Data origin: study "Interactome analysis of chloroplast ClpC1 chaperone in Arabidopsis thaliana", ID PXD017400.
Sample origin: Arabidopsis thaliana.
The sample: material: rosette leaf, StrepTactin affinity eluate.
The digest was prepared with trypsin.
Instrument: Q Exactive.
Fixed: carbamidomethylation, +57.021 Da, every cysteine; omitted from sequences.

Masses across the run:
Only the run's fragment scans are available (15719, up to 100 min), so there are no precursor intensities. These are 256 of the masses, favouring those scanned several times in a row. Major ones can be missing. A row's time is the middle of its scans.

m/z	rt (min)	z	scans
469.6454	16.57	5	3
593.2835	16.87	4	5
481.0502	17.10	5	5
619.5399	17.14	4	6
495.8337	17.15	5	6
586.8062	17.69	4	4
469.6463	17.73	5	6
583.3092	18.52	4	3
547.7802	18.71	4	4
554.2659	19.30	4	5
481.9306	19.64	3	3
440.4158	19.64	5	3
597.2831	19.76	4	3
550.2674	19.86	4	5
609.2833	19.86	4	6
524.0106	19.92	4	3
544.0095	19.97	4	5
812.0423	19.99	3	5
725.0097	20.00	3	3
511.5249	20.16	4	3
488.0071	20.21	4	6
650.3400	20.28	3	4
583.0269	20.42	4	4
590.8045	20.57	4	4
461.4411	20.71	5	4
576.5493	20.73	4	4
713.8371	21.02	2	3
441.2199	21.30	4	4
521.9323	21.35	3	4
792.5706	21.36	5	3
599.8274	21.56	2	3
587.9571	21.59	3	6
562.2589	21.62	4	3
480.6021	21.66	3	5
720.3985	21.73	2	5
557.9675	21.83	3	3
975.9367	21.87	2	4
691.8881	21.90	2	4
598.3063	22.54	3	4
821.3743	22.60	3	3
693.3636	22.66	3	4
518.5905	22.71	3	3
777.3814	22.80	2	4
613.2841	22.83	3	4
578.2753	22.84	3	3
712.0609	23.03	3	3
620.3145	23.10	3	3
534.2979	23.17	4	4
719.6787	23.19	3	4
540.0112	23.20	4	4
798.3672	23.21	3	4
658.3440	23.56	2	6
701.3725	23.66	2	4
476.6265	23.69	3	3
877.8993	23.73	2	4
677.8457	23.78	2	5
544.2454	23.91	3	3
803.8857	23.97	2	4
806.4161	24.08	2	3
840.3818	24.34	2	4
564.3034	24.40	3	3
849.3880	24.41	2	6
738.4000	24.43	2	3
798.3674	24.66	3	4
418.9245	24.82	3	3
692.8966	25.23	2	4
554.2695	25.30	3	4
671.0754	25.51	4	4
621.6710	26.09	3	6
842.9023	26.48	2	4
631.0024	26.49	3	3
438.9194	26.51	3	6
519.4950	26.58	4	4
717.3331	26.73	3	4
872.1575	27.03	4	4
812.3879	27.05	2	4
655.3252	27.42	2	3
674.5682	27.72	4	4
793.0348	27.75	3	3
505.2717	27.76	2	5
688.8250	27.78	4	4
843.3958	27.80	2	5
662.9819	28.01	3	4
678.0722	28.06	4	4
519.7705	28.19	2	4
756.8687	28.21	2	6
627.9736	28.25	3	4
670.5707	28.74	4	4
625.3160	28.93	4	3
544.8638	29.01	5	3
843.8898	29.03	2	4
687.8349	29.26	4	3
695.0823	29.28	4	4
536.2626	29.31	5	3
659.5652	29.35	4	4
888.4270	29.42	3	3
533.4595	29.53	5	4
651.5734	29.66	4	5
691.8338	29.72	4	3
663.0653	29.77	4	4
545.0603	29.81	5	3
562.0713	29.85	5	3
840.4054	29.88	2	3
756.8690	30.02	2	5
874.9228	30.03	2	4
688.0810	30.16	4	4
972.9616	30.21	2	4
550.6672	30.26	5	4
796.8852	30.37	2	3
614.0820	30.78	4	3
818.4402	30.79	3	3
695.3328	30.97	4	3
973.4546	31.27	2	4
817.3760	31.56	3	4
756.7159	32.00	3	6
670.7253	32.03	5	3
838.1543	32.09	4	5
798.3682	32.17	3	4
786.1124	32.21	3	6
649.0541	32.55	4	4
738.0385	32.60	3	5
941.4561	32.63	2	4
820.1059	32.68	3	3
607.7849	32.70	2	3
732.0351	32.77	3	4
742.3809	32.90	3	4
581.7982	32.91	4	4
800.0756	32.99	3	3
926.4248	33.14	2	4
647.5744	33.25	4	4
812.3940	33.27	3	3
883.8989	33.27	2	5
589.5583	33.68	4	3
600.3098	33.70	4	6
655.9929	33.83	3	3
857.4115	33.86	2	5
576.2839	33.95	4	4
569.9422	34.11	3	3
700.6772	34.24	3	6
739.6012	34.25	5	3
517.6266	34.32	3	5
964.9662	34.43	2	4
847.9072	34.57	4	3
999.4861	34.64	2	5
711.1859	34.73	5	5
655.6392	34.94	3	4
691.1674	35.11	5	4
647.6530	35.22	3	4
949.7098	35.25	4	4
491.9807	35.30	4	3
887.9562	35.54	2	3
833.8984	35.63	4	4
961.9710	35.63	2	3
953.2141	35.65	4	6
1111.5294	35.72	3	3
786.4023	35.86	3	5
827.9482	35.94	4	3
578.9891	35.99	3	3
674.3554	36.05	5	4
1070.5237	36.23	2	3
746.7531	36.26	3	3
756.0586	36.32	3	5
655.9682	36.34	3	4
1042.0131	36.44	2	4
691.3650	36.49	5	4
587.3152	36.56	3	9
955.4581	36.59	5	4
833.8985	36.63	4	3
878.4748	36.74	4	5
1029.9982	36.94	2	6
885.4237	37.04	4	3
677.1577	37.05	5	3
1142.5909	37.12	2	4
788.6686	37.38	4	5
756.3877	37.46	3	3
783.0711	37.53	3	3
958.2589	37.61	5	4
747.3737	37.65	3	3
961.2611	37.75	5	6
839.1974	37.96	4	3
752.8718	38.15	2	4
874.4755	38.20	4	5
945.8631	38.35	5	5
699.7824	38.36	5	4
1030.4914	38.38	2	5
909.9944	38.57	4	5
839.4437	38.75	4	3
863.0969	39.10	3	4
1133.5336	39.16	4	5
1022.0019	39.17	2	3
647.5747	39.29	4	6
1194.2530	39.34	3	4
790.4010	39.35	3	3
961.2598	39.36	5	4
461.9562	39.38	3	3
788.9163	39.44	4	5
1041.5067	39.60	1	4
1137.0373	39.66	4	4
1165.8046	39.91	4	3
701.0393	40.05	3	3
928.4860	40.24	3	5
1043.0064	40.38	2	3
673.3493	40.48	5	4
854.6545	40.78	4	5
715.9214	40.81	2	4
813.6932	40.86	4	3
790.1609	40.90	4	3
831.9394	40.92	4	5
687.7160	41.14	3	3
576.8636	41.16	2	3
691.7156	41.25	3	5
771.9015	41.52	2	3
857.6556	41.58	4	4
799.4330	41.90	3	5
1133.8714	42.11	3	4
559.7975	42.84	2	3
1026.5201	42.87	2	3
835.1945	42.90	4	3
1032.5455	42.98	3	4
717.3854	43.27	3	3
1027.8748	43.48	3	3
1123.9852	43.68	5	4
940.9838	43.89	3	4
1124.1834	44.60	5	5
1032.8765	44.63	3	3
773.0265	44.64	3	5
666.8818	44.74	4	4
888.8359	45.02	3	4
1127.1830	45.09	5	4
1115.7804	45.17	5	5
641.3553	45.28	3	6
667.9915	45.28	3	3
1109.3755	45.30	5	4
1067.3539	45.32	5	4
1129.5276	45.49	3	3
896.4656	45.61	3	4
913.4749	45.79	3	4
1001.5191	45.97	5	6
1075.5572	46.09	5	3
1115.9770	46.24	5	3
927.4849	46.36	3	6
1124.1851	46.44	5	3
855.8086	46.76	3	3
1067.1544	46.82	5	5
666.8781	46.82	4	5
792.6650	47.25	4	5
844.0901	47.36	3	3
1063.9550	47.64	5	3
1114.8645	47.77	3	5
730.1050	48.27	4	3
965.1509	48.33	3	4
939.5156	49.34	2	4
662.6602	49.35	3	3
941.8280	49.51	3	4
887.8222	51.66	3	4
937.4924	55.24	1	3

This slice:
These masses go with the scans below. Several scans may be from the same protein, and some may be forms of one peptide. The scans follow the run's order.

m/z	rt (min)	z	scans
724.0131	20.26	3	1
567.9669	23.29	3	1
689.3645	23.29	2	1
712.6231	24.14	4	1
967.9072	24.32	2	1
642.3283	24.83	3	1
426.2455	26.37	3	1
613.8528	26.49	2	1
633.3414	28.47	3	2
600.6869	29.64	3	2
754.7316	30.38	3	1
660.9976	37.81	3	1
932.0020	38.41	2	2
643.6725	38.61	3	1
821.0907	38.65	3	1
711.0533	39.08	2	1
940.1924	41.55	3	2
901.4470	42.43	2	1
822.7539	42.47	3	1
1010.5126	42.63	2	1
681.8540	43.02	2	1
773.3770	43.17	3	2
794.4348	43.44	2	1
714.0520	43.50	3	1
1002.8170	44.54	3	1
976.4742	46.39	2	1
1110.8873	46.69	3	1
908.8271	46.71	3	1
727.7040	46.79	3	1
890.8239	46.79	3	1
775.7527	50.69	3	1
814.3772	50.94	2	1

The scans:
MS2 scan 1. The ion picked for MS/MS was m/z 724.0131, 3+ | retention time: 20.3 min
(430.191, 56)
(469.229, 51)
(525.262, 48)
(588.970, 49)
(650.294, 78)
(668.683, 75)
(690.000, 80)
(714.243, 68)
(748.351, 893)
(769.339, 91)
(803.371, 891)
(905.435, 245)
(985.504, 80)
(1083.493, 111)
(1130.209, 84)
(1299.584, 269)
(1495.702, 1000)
Peptide: SSSVSVQPVSEDAKEDYQSK
Posterior probability: 90%
Other possibilities: nothing close
Source protein: Alanine--tRNA ligase, chloroplastic/mitochondrial (EMB86, Q9FFC7)
Peak assignments: 525.26 (y4+), 769.34 (y6+), 1083.49 (y9+), 1299.58 (y11+), 650.29 (y11++), 1495.70 (y13+), 748.35 (y13++), 905.44 (y16++), 803.37 (y14-H2O++), 430.19 (b5-H2O+)

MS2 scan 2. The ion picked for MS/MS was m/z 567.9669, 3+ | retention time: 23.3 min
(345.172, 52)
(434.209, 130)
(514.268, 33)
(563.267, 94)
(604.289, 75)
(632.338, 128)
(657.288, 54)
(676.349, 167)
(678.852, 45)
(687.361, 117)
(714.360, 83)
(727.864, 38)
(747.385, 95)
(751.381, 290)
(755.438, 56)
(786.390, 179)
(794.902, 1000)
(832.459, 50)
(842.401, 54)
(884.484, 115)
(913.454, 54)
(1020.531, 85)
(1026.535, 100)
Peptide: ISQDRLNQALEAESK
Posterior probability: 90%
Other possibilities: nothing close
Source protein: Myosin-6 (XI-2, Q9LKB9)
Peak assignments: 563.27 (y5+), 676.35 (y6+), 747.39 (y7+), 687.36 (y12++), 751.38 (y13++), 794.90 (y14++), 1026.54 (b9+), 345.17 (y3-H2O+), 678.85 (y12-NH3++), 786.39 (y14-NH3++)

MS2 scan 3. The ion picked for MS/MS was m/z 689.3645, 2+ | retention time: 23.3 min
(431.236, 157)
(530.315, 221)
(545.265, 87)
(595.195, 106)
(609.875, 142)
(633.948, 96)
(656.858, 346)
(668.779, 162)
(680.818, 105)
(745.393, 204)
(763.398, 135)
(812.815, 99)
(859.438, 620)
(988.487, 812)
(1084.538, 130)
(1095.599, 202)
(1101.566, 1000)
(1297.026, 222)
Peptide: YILENSQVANAR
Posterior probability: 90%
Other possibilities: nothing close
Source protein: Exportin-4 (At3g04490, A0A1I9LPW2)
Peak assignments: 431.24 (y4+), 745.39 (y7+), 859.44 (y8+), 988.49 (y9+), 1101.57 (y10+), 1084.54 (y10-NH3+)

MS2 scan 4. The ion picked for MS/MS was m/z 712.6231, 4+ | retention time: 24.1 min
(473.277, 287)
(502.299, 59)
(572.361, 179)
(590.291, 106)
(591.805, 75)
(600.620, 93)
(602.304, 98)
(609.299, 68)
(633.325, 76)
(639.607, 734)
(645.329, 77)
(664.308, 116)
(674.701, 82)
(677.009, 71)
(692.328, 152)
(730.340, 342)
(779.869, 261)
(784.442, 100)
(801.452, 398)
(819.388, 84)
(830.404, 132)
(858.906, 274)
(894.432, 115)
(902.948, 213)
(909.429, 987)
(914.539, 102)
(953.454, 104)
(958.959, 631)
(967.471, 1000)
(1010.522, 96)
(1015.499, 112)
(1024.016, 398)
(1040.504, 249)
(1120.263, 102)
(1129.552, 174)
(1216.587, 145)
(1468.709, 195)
Peptide: QNHTYRPNRPLSPNEELQTVGQIR
Posterior probability: 90%
Other possibilities: nothing close
Source protein: Ubiquitin C-terminal hydrolase 13 (UBP13, Q84WU2)
Peak assignments: 473.28 (y4+), 572.36 (y5+), 801.45 (y7+), 914.54 (y8+), 902.95 (b15++), 602.30 (b15+++), 967.47 (b16++), 1024.02 (b17++), 1216.59 (b21++), 784.44 (y7-NH3+), 894.43 (b15-NH3++), 958.96 (b16-NH3++), 1015.50 (b17-NH3++), 1129.55 (b19-H2O++)

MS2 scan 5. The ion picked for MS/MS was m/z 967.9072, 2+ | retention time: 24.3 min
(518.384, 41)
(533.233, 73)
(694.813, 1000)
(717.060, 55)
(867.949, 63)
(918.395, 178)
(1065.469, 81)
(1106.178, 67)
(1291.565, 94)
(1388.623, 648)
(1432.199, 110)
Peptide: SDTGGEPPEFGAAADGDADR
Posterior probability: 90%
Other possibilities: nothing close
Source protein: phosphoglucomutase (alpha-D-glucose-1,6-bisphosphate-dependent) (AT9943_LOCUS2029, A0A7G2DSK9)
Peak assignments: 533.23 (y5+), 918.40 (y10+), 1065.47 (y11+), 1291.57 (y13+), 1388.62 (y14+), 694.81 (y14++)

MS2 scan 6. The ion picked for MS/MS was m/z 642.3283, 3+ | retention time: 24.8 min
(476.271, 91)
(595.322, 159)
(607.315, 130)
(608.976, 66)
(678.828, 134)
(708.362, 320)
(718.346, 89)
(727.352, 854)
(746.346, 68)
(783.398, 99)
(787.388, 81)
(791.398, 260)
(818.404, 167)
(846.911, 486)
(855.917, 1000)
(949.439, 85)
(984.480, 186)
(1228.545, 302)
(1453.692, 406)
Peptide: TLEKPKEDEFTMELSK
Posterior probability: 99%
Other possibilities: nothing close
Source protein: Ubiquitin C-terminal hydrolase 13 (UBP13, Q84WU2)
Peak assignments: 476.27 (y4+), 607.32 (y5+), 708.36 (y6+), 984.48 (y8+), 1228.55 (y10+), 678.83 (y11++), 1453.69 (y12+), 727.35 (y12++), 791.40 (y13++), 855.92 (y14++), 718.35 (y12-H2O++), 846.91 (y14-H2O++)

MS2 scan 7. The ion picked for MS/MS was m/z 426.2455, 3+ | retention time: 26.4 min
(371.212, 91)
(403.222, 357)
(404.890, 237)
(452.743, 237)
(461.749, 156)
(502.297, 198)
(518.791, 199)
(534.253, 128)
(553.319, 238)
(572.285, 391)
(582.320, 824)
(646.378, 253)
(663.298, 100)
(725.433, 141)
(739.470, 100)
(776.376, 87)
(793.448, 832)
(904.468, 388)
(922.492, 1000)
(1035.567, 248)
Peptide: IGAIEFEKEIK
Posterior probability: 99%
Other possibilities: nothing close
Source protein: phosphoglucomutase (alpha-D-glucose-1,6-bisphosphate-dependent) (AT9943_LOCUS2029, A0A7G2DSK9)
Peak assignments: 646.38 (y5+), 793.45 (y6+), 922.49 (y7+), 461.75 (y7++), 1035.57 (y8+), 582.32 (y10++), 452.74 (y7-H2O++), 534.25 (int(EFEK))

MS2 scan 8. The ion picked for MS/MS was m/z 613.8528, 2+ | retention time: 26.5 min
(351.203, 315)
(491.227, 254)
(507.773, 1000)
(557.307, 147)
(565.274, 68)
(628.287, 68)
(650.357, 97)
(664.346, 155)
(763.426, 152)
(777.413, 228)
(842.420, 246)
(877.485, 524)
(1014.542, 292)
Peptide: IVHNIEAVFGK
Posterior probability: 99%
Other possibilities: nothing close
Source protein: Stromal processing peptidase, chloroplastic (SPP, Q9FIH8)
Peak assignments: 351.20 (y3+), 650.36 (y6+), 763.43 (y7+), 877.49 (y8+), 1014.54 (y9+), 507.77 (y9++), 557.31 (y10++), 777.41 (b7+)

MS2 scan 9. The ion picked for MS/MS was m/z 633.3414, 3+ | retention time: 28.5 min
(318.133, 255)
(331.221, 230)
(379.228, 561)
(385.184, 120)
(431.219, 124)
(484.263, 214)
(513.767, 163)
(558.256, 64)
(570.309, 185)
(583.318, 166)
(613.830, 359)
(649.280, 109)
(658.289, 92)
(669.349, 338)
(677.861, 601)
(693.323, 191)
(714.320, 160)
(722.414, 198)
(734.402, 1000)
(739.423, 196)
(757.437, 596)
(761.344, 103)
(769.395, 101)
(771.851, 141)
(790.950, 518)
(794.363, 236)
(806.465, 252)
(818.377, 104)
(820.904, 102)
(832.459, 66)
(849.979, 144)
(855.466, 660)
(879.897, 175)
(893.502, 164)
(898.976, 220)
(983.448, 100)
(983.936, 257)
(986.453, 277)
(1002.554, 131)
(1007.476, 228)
Peptide: TSEIIQSLGPDPTLDRR
Posterior probability: 99%
Other possibilities: nothing close
Source protein: Ubiquitin carboxyl-terminal hydrolase 26 (UBP26, Q9SCJ9)
Peak assignments: 331.22 (y2+), 757.44 (y6+), 513.77 (y9++), 570.31 (y10++), 613.83 (y11++), 677.86 (y12++), 734.40 (y13++), 790.95 (y14++), 855.47 (y15++), 898.98 (y16++), 318.13 (b3+), 431.22 (b4+), 739.42 (y6-H2O+), 669.35 (y12-NH3++), 583.32 (int(PTLDR))

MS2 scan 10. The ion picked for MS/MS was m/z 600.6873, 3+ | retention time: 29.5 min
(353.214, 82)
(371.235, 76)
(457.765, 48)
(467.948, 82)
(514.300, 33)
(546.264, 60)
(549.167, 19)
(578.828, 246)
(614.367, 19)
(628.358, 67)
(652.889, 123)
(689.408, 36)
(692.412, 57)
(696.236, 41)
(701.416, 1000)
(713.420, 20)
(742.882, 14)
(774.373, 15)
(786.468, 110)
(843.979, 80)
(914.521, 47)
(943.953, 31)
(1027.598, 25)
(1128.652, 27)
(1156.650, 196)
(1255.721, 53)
Peptide: LREIRT(-h2o)YLDLVIEGK
Posterior probability: 20%
Other possibilities: LRE(-h2o)IRTYLDLVIEGK (15%)
The doubt is over which residue is modified.
Source protein: 26S proteasome non-ATPase regulatory subunit 7 homolog B (RPN8B, Q9C774), if the peptide is right
Peak assignments under the best match: 701.42 (y12++), 843.98 (y14++), 914.52 (b7+), 457.77 (b7++), 1027.60 (b8+), 514.30 (b8++), 1255.72 (b10+), 628.36 (b10++), 692.41 (y12-H2O++), 371.24 (a3+)

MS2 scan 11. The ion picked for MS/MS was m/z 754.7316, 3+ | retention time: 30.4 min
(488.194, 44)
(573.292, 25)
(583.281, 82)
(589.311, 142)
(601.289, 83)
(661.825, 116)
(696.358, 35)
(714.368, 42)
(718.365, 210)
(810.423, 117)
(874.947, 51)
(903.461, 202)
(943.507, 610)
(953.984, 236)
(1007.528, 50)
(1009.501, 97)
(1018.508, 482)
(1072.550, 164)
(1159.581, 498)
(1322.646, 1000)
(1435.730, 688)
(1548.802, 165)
Peptide: LIETGEAIIYSEPEKPVMSR
Posterior probability: 99%
Other possibilities: nothing close
Source protein: Leucine--tRNA ligase, cytoplasmic (At1g09620, F4I116)
Peak assignments: 589.31 (y5+), 943.51 (y8+), 1072.55 (y9+), 1159.58 (y10+), 1322.65 (y11+), 661.83 (y11++), 1435.73 (y12+), 718.37 (y12++), 1548.80 (y13+), 810.42 (y14++), 874.95 (y15++), 903.46 (y16++), 953.98 (y17++), 1018.51 (y18++), 714.37 (b7+), 1009.50 (y18-H2O++), 696.36 (b7-H2O+)

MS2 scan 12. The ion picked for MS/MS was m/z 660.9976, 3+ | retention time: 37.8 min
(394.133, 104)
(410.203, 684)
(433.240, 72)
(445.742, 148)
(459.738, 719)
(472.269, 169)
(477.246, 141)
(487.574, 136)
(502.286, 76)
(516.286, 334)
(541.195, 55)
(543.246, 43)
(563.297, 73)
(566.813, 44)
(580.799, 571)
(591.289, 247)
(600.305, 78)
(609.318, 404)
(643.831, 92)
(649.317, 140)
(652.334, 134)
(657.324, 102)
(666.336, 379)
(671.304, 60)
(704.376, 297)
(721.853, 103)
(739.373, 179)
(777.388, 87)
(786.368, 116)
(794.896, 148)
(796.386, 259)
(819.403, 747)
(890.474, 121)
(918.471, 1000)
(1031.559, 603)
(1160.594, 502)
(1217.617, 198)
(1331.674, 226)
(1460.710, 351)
Peptide: no reliable match

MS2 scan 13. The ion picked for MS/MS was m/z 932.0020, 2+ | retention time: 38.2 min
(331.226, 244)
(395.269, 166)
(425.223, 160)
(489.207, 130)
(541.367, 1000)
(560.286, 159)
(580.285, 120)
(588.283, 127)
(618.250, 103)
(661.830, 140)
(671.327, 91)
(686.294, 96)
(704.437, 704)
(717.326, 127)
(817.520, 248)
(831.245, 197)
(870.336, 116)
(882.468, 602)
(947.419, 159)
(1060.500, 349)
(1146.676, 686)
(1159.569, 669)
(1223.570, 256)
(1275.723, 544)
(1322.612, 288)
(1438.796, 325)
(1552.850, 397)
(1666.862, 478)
Peptide: VPNNYETDLIYPIIAK
Posterior probability: 99%
Other possibilities: nothing close
Source protein: Alanine--tRNA ligase, chloroplastic/mitochondrial (EMB86, Q9FFC7)
Peak assignments: 541.37 (y5+), 704.44 (y6+), 817.52 (y7+), 1146.68 (y10+), 1275.72 (y11+), 1438.80 (y12+), 1552.85 (y13+), 1666.86 (y14+), 882.47 (y15++), 588.28 (b5+), 717.33 (b6+), 1159.57 (b10+), 1322.61 (b11+), 560.29 (a5+), 395.27 (int(PIIA)), 489.21 (int(PNNY))

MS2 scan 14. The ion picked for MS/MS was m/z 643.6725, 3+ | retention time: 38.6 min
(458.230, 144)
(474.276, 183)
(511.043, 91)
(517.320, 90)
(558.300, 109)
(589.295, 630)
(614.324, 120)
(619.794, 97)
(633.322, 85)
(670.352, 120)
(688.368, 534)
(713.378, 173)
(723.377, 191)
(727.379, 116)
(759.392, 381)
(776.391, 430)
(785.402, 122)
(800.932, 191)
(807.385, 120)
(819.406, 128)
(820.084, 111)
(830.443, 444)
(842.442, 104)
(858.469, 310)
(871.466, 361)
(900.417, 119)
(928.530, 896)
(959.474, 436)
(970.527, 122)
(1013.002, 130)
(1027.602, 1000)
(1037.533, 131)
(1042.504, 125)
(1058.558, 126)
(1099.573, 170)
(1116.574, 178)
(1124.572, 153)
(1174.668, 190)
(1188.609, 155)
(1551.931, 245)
Peptide: SGALEVGKEVEAAVDADLR
Posterior probability: 99%
Other possibilities: nothing close
Source protein: Alanine--tRNA ligase, chloroplastic/mitochondrial (EMB86, Q9FFC7)
Peak assignments: 474.28 (y4+), 589.30 (y5+), 688.37 (y6+), 759.39 (y7+), 830.44 (y8+), 959.47 (y9+), 1058.56 (y10+), 800.93 (y15++), 458.23 (b5+), 614.32 (b7+), 871.47 (b9+), 970.53 (b10+), 1099.57 (b11+), 670.35 (y6-H2O+), 727.38 (y14-H2O++)

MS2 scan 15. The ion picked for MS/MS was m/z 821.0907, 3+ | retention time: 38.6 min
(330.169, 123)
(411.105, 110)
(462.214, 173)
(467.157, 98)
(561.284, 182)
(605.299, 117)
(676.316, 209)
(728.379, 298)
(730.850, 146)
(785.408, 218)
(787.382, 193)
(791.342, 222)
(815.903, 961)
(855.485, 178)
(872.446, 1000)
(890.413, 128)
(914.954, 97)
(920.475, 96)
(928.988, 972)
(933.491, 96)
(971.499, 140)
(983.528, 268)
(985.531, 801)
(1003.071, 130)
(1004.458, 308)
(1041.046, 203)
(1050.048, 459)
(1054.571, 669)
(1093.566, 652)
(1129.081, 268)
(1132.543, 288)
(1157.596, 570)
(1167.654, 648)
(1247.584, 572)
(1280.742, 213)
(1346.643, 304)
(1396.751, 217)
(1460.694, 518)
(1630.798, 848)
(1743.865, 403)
Peptide: FGASELLLGLNVDKNVDDVDEAK
Posterior probability: 99%
Other possibilities: nothing close
Source protein: phosphoglucomutase (alpha-D-glucose-1,6-bisphosphate-dependent) (AT9943_LOCUS2029, A0A7G2DSK9)
Peak assignments: 462.21 (y4+), 561.28 (y5+), 676.32 (y6+), 791.34 (y7+), 890.41 (y8+), 1004.46 (y9+), 1132.54 (y10+), 1247.58 (y11+), 1346.64 (y12+), 1460.69 (y13+), 730.85 (y13++), 787.38 (y14++), 1630.80 (y15+), 815.90 (y15++), 1743.87 (y16+), 872.45 (y16++), 928.99 (y17++), 985.53 (y18++), 1050.05 (y19++), 1093.57 (y20++), 1129.08 (y21++), 1157.60 (y22++), 605.30 (b6+), 330.17 (y3-NH3+), 920.48 (y17-NH3++), 1041.05 (y19-H2O++)
Looks chimeric with: GSSQIIAQYYQLIR, 2+, precursor 820.45. Ions: 983.53 (y7+), 1054.57 (y8+), 1167.65 (y9+), 1280.74 (y10+)

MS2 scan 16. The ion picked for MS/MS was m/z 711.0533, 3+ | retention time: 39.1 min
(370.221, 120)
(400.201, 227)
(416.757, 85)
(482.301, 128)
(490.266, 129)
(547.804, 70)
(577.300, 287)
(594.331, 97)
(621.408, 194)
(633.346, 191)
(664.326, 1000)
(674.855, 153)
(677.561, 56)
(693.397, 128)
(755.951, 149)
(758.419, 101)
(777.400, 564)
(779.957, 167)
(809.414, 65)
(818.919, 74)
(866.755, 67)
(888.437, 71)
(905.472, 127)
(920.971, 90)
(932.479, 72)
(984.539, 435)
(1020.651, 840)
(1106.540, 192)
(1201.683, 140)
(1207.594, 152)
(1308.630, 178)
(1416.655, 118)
Peptide: LANALQVLTTSNQLSSSLDR
Posterior probability: 90%
Other possibilities: nothing close
Source protein: Exportin-4 (At3g04490, A0A1I9LPW2)
Peak assignments: 490.27 (y4+), 577.30 (y5+), 664.33 (y6+), 777.40 (y7+), 905.47 (y8+), 1106.54 (y10+), 1207.59 (y11+), 1308.63 (y12+), 888.44 (y8-NH3+), 594.33 (b6-NH3+), 693.40 (b7-NH3+)

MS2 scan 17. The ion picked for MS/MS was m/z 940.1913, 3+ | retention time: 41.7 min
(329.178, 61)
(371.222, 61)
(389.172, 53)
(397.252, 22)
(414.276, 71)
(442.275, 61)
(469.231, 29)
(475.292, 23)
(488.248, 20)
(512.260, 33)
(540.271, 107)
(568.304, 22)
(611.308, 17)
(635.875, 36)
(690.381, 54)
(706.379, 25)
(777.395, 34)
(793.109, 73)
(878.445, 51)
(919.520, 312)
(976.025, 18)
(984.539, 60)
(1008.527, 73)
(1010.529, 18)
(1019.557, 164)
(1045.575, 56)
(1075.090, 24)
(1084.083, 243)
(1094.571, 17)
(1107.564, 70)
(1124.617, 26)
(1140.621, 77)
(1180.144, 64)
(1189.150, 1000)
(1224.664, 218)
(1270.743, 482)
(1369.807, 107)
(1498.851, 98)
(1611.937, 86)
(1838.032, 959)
Peptide: SGLLAPIEAEPELEVPKELISQSQLK
Posterior probability: 99%
Other possibilities: nothing close
Source protein: Stromal processing peptidase, chloroplastic (SPP, Q9FIH8)
Peak assignments: 475.29 (y4+), 690.38 (y6+), 1270.74 (y11+), 635.88 (y11++), 1369.81 (y12+), 1498.85 (y13+), 1611.94 (y14+), 1838.03 (y16+), 919.52 (y16++), 1019.56 (y18++), 1084.08 (y19++), 1140.62 (y20++), 1189.15 (y21++), 1224.66 (y22++), 1180.14 (y21-H2O++), 469.23 (int(EPEL)), 540.27 (int(PIEAE)), 568.30 (int(PELEV))

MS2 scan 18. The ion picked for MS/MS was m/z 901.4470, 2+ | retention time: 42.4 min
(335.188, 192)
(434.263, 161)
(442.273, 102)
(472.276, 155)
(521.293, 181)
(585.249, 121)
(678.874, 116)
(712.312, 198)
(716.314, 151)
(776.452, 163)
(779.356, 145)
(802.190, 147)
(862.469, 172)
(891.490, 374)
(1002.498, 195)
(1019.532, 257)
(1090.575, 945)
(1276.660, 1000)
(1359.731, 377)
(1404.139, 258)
Peptide: SFYQWAQDAALSVTSK
Posterior probability: 99%
Other possibilities: nothing close
Source protein: Exportin-4 (At3g04490, A0A1I9LPW2)
Peak assignments: 335.19 (y3+), 434.26 (y4+), 521.29 (y5+), 776.45 (y8+), 891.49 (y9+), 1019.53 (y10+), 1090.58 (y11+), 1276.66 (y12+), 712.31 (b5+), 1002.50 (y10-NH3+)

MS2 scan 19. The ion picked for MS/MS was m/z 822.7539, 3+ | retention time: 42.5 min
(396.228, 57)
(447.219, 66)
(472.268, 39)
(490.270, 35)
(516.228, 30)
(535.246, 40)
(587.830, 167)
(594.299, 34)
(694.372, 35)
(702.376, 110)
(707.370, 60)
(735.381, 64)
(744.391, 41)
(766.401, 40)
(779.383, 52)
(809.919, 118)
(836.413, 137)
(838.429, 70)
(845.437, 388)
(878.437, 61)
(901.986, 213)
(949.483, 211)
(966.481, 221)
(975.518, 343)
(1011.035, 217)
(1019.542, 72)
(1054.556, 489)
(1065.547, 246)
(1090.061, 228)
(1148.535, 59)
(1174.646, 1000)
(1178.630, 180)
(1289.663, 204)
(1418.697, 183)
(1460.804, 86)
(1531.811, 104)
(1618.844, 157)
Peptide: TDAASAFLASLEDPKLTSLSDASR
Posterior probability: 99%
Other possibilities: nothing close
Source protein: Transducin/WD40 repeat-like superfamily protein (TWD40-2, F4KIH8)
Peak assignments: 535.25 (y5+), 836.41 (y8+), 949.48 (y9+), 1174.65 (y11+), 587.83 (y11++), 1289.66 (y12+), 1418.70 (y13+), 1531.81 (y14+), 766.40 (y14++), 1618.84 (y15+), 809.92 (y15++), 845.44 (y16++), 901.99 (y17++), 975.52 (y18++), 1011.04 (y19++), 1054.56 (y20++), 1090.06 (y21++)

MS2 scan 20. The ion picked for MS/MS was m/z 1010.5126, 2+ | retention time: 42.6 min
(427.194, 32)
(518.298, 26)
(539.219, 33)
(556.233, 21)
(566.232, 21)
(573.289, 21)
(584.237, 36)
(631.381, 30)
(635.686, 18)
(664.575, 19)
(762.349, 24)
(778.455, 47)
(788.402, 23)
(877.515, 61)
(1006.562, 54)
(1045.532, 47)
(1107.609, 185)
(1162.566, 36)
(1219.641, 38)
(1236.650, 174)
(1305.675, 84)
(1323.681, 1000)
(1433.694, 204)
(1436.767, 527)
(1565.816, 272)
Peptide: YGAYEISETEVFILTER
Posterior probability: 90%
Other possibilities: nothing close
Source protein: Leucine--tRNA ligase, cytoplasmic (At1g09620, F4I116)
Peak assignments: 518.30 (y4+), 631.38 (y5+), 778.46 (y6+), 877.52 (y7+), 1006.56 (y8+), 1107.61 (y9+), 1236.65 (y10+), 1323.68 (y11+), 1436.77 (y12+), 1565.82 (y13+), 584.24 (b5+), 1219.64 (y10-NH3+), 1305.68 (y11-H2O+), 566.23 (b5-H2O+)

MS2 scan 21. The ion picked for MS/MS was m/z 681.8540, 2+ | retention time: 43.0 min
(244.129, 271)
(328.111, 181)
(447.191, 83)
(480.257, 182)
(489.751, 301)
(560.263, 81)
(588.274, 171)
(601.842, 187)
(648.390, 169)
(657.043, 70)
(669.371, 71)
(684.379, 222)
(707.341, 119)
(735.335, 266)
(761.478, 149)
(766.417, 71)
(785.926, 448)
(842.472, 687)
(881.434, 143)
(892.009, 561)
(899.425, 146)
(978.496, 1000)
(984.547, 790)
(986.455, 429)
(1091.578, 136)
Peptide: DGVLPDDFLFPK
Posterior probability: 90%
Other possibilities: nothing close
Source protein: Pentatricopeptide repeat-containing protein At1g19720 (DYW7, Q9FXH1)
Peak assignments: 766.42 (y6+), 881.43 (y7+), 978.50 (y8+), 489.75 (y8++), 1091.58 (y9+), 244.13 (a3+), 735.34 (int(PDDFLF))

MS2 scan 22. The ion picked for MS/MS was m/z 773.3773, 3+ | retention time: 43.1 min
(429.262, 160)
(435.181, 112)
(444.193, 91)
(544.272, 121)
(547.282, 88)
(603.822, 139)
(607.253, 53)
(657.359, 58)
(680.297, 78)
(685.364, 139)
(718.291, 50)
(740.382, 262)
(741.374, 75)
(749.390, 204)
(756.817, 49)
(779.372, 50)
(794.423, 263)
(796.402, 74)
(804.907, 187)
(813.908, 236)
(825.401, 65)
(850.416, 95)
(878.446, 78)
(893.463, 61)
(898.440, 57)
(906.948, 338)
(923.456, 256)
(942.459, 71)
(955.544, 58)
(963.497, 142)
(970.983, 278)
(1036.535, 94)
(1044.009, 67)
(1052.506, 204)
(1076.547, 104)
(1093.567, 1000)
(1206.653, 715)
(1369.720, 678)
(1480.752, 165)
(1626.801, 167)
Peptide: DVYGAWEQYLGLEHIDNAPK
Posterior probability: 99%
Other possibilities: nothing close
Source protein: Ubiquitin C-terminal hydrolase 13 (UBP13, Q84WU2)
Peak assignments: 544.27 (y5+), 657.36 (y6+), 794.42 (y7+), 923.46 (y8+), 1036.54 (y9+), 1093.57 (y10+), 547.28 (y10++), 1206.65 (y11+), 603.82 (y11++), 1369.72 (y12+), 685.36 (y12++), 749.39 (y13++), 1626.80 (y14+), 813.91 (y14++), 906.95 (y15++), 942.46 (y16++), 970.98 (y17++), 1052.51 (y18++), 435.18 (b4+), 1076.55 (y10-NH3+), 1480.75 (y13-NH3+), 740.38 (y13-H2O++), 804.91 (y14-H2O++), 898.44 (y15-NH3++), 1044.01 (y18-NH3++), 607.25 (int(WEQY))

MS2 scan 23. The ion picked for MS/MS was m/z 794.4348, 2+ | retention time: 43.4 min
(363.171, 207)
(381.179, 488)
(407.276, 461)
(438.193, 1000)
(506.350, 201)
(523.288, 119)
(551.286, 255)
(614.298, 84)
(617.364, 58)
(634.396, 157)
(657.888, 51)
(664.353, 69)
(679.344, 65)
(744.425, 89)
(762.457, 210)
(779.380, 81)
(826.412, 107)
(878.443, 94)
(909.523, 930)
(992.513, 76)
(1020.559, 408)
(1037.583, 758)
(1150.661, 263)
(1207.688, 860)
Peptide: (pyro)-QPTAGLQFQQVFLK
Posterior probability: 90%
Other possibilities: nothing close
Source protein: Stromal processing peptidase, chloroplastic (SPP, Q9FIH8)
Peak assignments: 634.40 (y5+), 762.46 (y6+), 909.52 (y7+), 1037.58 (y8+), 1150.66 (y9+), 1207.69 (y10+), 381.18 (b4+), 551.29 (b6+), 679.34 (b7+), 826.41 (b8+), 617.36 (y5-NH3+), 1020.56 (y8-NH3+), 363.17 (b4-H2O+), 523.29 (a6+)

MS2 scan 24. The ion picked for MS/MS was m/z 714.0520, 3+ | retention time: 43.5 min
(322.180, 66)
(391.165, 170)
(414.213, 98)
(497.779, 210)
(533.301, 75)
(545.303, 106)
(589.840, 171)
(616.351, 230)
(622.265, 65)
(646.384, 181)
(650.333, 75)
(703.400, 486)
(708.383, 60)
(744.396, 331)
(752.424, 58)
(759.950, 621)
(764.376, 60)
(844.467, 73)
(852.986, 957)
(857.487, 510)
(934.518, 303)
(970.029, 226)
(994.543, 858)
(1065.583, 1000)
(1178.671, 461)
Peptide: SNAYWLNLLAHLQASSVPR
Posterior probability: 99%
Other possibilities: nothing close
Source protein: Stromal processing peptidase, chloroplastic (SPP, Q9FIH8)
Peak assignments: 545.30 (y5+), 616.35 (y6+), 744.40 (y7+), 857.49 (y8+), 994.54 (y9+), 497.78 (y9++), 1065.58 (y10+), 533.30 (y10++), 1178.67 (y11+), 589.84 (y11++), 646.38 (y12++), 703.40 (y13++), 759.95 (y14++), 852.99 (y15++), 934.52 (y16++), 970.03 (y17++), 622.27 (b5+), 844.47 (y15-NH3++), 708.38 (parent-NH3+++), 414.21 (int(WLN))

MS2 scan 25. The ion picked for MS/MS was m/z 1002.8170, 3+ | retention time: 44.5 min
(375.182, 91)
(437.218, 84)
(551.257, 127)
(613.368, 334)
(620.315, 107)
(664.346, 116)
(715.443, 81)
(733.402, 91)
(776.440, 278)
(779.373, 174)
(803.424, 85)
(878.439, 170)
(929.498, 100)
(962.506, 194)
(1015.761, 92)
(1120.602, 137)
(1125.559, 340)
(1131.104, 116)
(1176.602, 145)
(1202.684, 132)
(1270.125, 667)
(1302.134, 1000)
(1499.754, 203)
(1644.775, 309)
Peptide: SSDIPSAVLSEM(ox)KQEFDYWYPLDLR isolated at M+1
Posterior probability: 90%
Other possibilities: nothing close
Source protein: Leucine--tRNA ligase, cytoplasmic (At1g09620, F4I116)
Peak assignments: 613.37 (y5+), 776.44 (y6+), 962.51 (y7+), 1125.56 (y8+), 1644.78 (y12+), 1302.13 (y21++), 878.44 (y13-NH3++), 1270.13 (y21-CH4SO++)

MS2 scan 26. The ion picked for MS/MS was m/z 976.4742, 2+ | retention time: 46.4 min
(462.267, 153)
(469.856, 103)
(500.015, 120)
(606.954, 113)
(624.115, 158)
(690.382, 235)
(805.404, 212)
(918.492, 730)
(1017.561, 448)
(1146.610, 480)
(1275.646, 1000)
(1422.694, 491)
Peptide: ELTWM(ox)EEVLDVESSLR
Posterior probability: 99%
Other possibilities: nothing close
Source protein: Leucine--tRNA ligase, cytoplasmic (At1g09620, F4I116)
Peak assignments: 462.27 (y4+), 690.38 (y6+), 805.40 (y7+), 918.49 (y8+), 1017.56 (y9+), 1146.61 (y10+), 1275.65 (y11+), 1422.69 (y12+)

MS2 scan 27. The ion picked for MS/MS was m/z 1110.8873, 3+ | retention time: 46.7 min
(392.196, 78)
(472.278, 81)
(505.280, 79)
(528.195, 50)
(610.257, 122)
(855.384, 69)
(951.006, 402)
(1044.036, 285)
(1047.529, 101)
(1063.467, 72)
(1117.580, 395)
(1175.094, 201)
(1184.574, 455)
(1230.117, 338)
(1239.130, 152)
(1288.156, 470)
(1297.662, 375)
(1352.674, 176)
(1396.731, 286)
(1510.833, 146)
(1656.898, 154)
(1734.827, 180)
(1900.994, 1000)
Peptide: EAGQNQQVQNFGEPFFLVIHEGETLEEIK
Posterior probability: 90%
Other possibilities: nothing close
Source protein: Ubiquitin C-terminal hydrolase 13 (UBP13, Q84WU2)
Peak assignments: 1047.53 (y9+), 1184.57 (y10+), 1297.66 (y11+), 1396.73 (y12+), 1656.90 (y14+), 1900.99 (y16+), 951.01 (y16++), 1044.04 (y18++), 1117.58 (y19++), 1288.16 (y22++), 855.38 (b8+), 1230.12 (y21-NH3++), 610.26 (b6-H2O+), 392.20 (int(PFF)), 505.28 (int(PFFL))

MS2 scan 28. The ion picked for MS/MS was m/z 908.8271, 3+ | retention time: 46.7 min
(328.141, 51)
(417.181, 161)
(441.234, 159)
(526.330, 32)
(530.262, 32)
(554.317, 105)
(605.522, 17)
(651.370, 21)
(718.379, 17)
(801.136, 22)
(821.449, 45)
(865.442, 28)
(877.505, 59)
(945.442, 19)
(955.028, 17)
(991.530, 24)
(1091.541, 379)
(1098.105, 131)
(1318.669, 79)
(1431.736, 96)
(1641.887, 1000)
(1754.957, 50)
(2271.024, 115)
Peptide: TEWLPTEIIPIINIPEFGDKAAEK
Posterior probability: 90%
Other possibilities: nothing close
Source protein: Leucine--tRNA ligase, cytoplasmic (At1g09620, F4I116)
Peak assignments: 718.38 (y7+), 865.44 (y8+), 1091.54 (y10+), 1318.67 (y12+), 1641.89 (y15+), 821.45 (y15++), 1098.11 (y20++), 417.18 (b3+), 530.26 (b4+), 441.23 (int(LPTE)), 554.32 (int(PTEII)), 651.37 (int(PTEIIP))

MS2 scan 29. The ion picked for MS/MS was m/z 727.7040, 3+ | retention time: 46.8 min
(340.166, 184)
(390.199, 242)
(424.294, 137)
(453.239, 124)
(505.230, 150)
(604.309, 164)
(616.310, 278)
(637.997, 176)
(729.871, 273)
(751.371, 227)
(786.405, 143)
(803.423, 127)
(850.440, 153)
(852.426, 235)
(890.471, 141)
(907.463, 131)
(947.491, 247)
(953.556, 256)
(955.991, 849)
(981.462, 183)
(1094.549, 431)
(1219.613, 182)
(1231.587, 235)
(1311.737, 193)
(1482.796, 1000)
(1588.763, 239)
Peptide: (ac)-VEPNQLVQHLETFVDTNR
Posterior probability: 99%
Other possibilities: nothing close
Source protein: MMS19 nucleotide excision repair protein homolog (MMS19, Q0WVF8)
Peak assignments: 505.23 (y4+), 604.31 (y5+), 751.37 (y6+), 852.43 (y7+), 981.46 (y8+), 1094.55 (y9+), 1231.59 (y10+), 616.31 (y10++), 729.87 (y12++), 786.41 (y13++), 850.44 (y14++), 907.46 (y15++), 955.99 (y16++), 947.49 (y16-NH3++)

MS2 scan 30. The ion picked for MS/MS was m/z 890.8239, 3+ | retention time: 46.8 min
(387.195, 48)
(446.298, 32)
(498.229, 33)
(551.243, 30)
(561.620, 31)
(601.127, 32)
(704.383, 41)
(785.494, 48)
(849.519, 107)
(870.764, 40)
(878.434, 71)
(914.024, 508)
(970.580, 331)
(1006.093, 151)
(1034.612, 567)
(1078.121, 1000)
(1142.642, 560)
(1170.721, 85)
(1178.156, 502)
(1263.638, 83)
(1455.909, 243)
Peptide: ESVAESGALEEITALLSRPSLATVVK
Posterior probability: 90%
Other possibilities: nothing close
Source protein: phosphoglucomutase (alpha-D-glucose-1,6-bisphosphate-dependent) (AT9943_LOCUS2029, A0A7G2DSK9)
Peak assignments: 446.30 (y4+), 1170.72 (y11+), 1455.91 (y14+), 849.52 (y16++), 914.02 (y17++), 970.58 (y18++), 1006.09 (y19++), 1034.61 (y20++), 1078.12 (y21++), 1142.64 (y22++), 1178.16 (y23++), 498.23 (b5-H2O+)

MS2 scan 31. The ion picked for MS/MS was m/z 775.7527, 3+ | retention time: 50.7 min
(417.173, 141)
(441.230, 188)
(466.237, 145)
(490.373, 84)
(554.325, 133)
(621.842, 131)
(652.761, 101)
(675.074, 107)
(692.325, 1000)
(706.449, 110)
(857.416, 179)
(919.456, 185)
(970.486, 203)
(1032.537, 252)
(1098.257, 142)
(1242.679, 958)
Relative to scan 28, the neutral mass is about 399.22 Da lighter. Recurring here: that scan's b3+. Shifted by that mass, divided by the ion's charge: that scan's y10+ to 692.33 (y6+ here), y12+ to 919.46 (y8+ here), y15+ to 1242.68 (y11+ here), y15++ to 621.84 (y11++ here).
Peptide: TEWLPTEIIPIINIPEFGDK
Posterior probability: 90%
Other possibilities: nothing close
Source protein: Leucine--tRNA ligase, cytoplasmic (At1g09620, F4I116)
Peak assignments: 466.24 (y4+), 692.33 (y6+), 919.46 (y8+), 1032.54 (y9+), 1242.68 (y11+), 621.84 (y11++), 417.17 (b3+), 857.42 (b7+), 970.49 (b8+)

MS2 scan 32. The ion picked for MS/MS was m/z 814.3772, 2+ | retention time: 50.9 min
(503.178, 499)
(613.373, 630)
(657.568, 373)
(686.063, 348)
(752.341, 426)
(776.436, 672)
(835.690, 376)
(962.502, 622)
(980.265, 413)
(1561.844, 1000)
Peptide: (pyro)-QEFDYWYPLDLR
Posterior probability: 90%
Other possibilities: nothing close
Source protein: Leucine--tRNA ligase, cytoplasmic (At1g09620, F4I116)
Peak assignments: 613.37 (y5+), 776.44 (y6+), 962.50 (y7+), 503.18 (b4+)

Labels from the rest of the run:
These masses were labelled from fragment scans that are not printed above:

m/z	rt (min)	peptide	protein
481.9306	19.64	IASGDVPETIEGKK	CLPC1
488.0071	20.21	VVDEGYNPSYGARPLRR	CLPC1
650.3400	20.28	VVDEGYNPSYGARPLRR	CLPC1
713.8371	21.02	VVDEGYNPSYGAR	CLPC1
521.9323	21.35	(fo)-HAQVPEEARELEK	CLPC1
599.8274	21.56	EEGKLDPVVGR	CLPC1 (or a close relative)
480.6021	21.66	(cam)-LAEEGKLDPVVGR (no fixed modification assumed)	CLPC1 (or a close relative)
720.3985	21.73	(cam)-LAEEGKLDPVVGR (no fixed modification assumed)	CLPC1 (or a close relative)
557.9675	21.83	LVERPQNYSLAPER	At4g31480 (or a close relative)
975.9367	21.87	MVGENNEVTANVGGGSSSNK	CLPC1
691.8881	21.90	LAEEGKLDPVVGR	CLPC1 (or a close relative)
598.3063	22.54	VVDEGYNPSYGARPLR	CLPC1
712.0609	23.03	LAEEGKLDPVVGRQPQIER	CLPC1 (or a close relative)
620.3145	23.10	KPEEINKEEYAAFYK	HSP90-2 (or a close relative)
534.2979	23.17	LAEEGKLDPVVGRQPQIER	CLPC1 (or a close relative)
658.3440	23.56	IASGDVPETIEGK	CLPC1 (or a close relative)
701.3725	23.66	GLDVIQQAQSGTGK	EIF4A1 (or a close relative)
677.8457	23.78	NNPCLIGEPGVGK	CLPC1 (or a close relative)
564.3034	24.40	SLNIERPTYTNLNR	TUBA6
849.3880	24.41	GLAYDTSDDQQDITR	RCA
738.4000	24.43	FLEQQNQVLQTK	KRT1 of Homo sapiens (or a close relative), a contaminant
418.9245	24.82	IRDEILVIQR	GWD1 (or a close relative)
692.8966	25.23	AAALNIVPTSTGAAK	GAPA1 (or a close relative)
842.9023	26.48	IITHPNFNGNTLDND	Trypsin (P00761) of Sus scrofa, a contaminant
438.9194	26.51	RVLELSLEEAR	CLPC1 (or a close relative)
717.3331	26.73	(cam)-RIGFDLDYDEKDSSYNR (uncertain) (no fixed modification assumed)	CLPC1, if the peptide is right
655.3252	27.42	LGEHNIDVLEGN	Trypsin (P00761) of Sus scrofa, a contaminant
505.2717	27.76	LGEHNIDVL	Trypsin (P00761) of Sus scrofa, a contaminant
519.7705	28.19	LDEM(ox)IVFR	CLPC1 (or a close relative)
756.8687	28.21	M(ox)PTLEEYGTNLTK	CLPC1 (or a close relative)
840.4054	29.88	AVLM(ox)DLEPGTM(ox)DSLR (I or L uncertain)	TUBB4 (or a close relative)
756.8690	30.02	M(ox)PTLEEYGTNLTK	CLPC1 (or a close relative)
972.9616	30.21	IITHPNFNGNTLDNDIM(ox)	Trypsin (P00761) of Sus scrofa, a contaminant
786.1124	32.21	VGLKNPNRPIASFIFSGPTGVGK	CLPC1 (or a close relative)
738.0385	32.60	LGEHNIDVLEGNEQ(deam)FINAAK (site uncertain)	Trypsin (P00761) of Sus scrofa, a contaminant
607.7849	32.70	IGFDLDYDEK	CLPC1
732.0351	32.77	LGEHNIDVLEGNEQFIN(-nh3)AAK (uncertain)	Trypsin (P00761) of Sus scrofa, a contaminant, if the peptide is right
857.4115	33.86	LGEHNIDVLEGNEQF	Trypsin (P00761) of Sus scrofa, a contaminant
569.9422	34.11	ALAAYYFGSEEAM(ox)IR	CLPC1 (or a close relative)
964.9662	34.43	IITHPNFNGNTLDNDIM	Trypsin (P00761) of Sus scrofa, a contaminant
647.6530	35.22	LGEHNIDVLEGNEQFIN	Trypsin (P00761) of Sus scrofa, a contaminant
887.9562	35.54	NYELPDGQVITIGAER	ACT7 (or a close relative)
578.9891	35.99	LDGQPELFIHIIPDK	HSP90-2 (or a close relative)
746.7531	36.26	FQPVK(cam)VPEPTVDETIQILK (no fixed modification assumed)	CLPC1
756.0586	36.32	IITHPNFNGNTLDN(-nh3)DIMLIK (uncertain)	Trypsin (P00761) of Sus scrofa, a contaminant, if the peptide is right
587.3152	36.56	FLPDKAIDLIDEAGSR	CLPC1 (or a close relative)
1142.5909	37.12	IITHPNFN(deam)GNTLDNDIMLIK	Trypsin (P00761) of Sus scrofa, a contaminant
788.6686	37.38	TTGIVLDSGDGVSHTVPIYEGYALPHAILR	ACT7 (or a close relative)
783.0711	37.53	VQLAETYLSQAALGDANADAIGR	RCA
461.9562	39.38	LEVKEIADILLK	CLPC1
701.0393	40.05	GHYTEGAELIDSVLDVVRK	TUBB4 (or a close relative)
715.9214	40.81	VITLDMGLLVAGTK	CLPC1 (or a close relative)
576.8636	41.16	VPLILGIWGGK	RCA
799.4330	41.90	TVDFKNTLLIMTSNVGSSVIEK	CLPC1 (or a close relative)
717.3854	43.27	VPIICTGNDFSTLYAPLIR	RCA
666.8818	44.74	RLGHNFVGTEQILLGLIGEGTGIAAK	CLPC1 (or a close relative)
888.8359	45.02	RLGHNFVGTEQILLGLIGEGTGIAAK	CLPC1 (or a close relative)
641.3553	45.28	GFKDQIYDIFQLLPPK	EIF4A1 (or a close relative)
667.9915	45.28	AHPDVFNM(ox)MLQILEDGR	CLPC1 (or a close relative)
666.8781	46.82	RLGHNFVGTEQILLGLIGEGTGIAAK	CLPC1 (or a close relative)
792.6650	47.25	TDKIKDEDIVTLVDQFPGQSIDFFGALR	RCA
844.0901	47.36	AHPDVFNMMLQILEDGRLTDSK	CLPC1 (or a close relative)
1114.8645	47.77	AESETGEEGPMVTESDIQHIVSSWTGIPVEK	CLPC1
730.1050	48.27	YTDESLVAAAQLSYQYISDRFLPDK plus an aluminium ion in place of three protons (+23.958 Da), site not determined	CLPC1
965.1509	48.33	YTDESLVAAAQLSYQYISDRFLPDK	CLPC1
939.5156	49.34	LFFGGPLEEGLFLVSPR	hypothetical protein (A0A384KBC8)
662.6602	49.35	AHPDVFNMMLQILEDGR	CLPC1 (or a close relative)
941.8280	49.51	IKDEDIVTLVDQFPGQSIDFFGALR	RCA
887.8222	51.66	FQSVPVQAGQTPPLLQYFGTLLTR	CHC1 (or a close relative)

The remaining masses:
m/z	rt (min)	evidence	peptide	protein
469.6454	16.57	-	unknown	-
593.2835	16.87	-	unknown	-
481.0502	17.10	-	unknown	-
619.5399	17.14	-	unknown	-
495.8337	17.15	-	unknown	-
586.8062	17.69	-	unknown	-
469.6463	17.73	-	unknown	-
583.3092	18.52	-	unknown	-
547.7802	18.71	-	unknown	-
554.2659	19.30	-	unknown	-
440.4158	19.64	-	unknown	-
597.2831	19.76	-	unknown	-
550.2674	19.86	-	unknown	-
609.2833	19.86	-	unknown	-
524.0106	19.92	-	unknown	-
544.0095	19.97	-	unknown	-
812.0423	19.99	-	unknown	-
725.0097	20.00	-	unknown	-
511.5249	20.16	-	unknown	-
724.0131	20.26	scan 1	SSSVSVQPVSEDAKEDYQSK	EMB86
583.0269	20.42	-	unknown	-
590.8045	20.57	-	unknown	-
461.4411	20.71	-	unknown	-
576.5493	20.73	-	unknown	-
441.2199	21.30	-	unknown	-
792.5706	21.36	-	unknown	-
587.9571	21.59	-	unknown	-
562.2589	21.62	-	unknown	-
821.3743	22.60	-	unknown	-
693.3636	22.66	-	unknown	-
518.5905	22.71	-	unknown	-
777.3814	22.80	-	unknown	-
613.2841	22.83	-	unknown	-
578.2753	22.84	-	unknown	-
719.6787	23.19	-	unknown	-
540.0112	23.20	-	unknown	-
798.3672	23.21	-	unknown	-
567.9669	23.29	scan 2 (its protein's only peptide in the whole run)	ISQDRLNQALEAESK	XI-2 (rests on one peptide)
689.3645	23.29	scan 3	YILENSQVANAR	Exportin-4 (A0A1I9LPW2)
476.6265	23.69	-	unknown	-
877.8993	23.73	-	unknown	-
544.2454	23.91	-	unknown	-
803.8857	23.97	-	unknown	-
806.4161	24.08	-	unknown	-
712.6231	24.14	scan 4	QNHTYRPNRPLSPNEELQTVGQIR	UBP13
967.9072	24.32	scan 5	SDTGGEPPEFGAAADGDADR	phosphoglucomutase (alpha-D-glucose-1,6-bisphosphate-dependent) (A0A7G2DSK9)
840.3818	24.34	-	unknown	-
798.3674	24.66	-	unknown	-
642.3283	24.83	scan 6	TLEKPKEDEFTMELSK	UBP13
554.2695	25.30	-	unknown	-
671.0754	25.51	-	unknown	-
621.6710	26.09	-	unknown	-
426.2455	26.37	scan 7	IGAIEFEKEIK	phosphoglucomutase (alpha-D-glucose-1,6-bisphosphate-dependent) (A0A7G2DSK9)
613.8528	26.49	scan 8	IVHNIEAVFGK	SPP
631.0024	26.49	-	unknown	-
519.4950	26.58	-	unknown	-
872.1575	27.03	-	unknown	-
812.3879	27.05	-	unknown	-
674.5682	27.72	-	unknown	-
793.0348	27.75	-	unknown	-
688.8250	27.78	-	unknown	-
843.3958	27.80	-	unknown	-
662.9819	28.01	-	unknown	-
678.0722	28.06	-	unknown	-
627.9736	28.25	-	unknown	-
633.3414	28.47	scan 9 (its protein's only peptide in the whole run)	TSEIIQSLGPDPTLDRR	UBP26 (rests on one peptide)
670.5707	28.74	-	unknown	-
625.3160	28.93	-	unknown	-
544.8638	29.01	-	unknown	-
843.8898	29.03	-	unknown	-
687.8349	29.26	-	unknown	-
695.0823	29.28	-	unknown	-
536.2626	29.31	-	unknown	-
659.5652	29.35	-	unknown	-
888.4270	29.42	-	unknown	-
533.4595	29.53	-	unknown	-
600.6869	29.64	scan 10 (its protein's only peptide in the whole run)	LREIRT(-h2o)YLDLVIEGK (only a guess)	RPN8B, if the peptide is right (rests on one peptide)
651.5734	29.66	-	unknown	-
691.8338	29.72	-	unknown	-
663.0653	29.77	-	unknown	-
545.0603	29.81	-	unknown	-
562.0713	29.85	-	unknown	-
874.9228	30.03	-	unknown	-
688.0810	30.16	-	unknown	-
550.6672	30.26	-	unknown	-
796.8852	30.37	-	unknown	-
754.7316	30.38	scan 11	LIETGEAIIYSEPEKPVMSR	At1g09620
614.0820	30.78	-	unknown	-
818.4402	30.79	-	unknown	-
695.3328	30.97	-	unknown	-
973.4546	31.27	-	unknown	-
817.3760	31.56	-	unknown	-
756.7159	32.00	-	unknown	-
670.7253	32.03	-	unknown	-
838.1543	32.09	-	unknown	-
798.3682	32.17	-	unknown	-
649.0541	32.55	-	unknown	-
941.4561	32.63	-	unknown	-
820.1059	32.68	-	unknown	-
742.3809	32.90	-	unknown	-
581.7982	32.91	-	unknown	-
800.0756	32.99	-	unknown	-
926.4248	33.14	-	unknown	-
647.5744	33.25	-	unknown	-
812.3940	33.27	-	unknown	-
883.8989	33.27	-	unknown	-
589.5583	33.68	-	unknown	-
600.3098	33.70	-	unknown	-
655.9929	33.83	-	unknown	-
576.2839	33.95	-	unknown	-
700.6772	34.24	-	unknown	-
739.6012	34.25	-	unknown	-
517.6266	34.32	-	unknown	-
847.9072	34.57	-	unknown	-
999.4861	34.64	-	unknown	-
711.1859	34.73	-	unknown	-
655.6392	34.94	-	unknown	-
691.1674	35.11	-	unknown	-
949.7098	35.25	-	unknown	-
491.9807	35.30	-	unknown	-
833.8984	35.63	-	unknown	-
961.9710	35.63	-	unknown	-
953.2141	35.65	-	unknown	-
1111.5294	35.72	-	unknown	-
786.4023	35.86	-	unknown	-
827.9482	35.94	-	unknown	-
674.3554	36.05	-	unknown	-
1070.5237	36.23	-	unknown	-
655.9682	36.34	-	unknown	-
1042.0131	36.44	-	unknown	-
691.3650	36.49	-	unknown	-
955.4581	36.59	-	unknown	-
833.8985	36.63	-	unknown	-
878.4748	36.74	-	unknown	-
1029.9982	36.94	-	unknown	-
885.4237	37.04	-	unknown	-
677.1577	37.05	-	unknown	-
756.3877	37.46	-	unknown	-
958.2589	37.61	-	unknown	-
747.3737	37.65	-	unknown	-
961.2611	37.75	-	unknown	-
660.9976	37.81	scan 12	unknown	-
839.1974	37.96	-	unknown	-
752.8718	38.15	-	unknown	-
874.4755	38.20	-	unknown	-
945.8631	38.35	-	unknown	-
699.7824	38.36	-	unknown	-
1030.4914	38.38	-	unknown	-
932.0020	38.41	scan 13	VPNNYETDLIYPIIAK	EMB86
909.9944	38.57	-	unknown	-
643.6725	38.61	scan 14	SGALEVGKEVEAAVDADLR	EMB86
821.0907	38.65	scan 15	FGASELLLGLNVDKNVDDVDEAK	phosphoglucomutase (alpha-D-glucose-1,6-bisphosphate-dependent) (A0A7G2DSK9)
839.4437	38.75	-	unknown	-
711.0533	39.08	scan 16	LANALQVLTTSNQLSSSLDR	Exportin-4 (A0A1I9LPW2)
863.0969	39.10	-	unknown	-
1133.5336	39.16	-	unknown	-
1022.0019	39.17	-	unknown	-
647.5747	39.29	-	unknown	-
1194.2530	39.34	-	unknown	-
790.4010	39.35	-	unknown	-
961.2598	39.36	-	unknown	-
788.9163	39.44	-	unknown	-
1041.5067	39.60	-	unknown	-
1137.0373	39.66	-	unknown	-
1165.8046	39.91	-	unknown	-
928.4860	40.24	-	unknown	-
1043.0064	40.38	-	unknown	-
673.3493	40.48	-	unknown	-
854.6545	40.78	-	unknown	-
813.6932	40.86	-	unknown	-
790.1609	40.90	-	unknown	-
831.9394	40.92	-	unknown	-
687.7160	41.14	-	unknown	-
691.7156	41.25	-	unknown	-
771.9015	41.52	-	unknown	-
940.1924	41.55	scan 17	SGLLAPIEAEPELEVPKELISQSQLK	SPP
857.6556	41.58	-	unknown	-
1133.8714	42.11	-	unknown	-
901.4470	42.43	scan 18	SFYQWAQDAALSVTSK	Exportin-4 (A0A1I9LPW2)
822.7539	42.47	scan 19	TDAASAFLASLEDPKLTSLSDASR	TWD40-2
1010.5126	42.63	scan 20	YGAYEISETEVFILTER	At1g09620
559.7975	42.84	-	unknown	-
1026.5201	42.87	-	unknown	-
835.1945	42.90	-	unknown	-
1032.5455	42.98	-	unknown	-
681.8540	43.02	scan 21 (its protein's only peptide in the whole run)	DGVLPDDFLFPK	DYW7 (rests on one peptide)
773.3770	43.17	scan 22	DVYGAWEQYLGLEHIDNAPK	UBP13
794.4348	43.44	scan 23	(pyro)-QPTAGLQFQQVFLK	SPP
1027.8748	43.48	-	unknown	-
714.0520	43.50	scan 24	SNAYWLNLLAHLQASSVPR	SPP
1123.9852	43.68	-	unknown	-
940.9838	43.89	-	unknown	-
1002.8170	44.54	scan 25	SSDIPSAVLSEM(ox)KQEFDYWYPLDLR isolated at M+1	At1g09620
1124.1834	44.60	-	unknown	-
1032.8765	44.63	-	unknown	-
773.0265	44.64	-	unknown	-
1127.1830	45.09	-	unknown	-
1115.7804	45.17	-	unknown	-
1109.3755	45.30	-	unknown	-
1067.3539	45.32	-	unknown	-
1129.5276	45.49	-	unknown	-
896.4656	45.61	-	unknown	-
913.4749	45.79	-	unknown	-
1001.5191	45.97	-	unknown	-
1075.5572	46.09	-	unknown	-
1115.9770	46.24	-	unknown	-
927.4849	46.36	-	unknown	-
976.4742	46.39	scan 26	ELTWM(ox)EEVLDVESSLR	At1g09620
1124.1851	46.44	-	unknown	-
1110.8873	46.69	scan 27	EAGQNQQVQNFGEPFFLVIHEGETLEEIK	UBP13
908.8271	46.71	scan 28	TEWLPTEIIPIINIPEFGDKAAEK	At1g09620
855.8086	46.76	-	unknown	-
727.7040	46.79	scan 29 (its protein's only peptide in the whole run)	(ac)-VEPNQLVQHLETFVDTNR	MMS19 (rests on one peptide)
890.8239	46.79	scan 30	ESVAESGALEEITALLSRPSLATVVK	phosphoglucomutase (alpha-D-glucose-1,6-bisphosphate-dependent) (A0A7G2DSK9)
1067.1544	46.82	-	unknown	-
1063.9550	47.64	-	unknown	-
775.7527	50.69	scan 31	TEWLPTEIIPIINIPEFGDK	At1g09620
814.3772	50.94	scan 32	(pyro)-QEFDYWYPLDLR	At1g09620
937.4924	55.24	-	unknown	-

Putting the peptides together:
- Scans 1, 13 and 14: 3 peptides of Alanine--tRNA ligase, chloroplastic/mitochondrial (EMB86, Q9FFC7). These scans cover residues 57-76, 311-326 and 630-648 of its 978 residues.
- Scans 3, 16 and 18: 3 peptides of Exportin-4 (At3g04490, A0A1I9LPW2). These scans cover residues 153-164, 296-311 and 1213-1232 of its 1256 residues.
- Scans 4, 6, 22 and 27: 4 peptides of Ubiquitin C-terminal hydrolase 13 (UBP13, Q84WU2). These scans cover residues 632-655, 807-822, 1004-1032 and 1076-1095 of its 1115 residues.
- Scans 5, 7, 15 and 30: 4 peptides of phosphoglucomutase (alpha-D-glucose-1,6-bisphosphate-dependent) (AT9943_LOCUS2029, A0A7G2DSK9). These scans cover residues 182-207, 360-382, 398-408 and 1135-1154 of its 1433 residues.
- Scans 8, 17, 23 and 24: 4 peptides of Stromal processing peptidase, chloroplastic (SPP, Q9FIH8). These scans cover residues 393-403, 709-734, 990-1003 and 1166-1184 of its 1265 residues.
- Scans 11, 20, 25, 26, 28, 31 and 32: 7 peptides of Leucine--tRNA ligase, cytoplasmic (At1g09620, F4I116). These scans cover residues 317-333, 424-447, 501-520, 648-672 and 769-784 of its 1091 residues.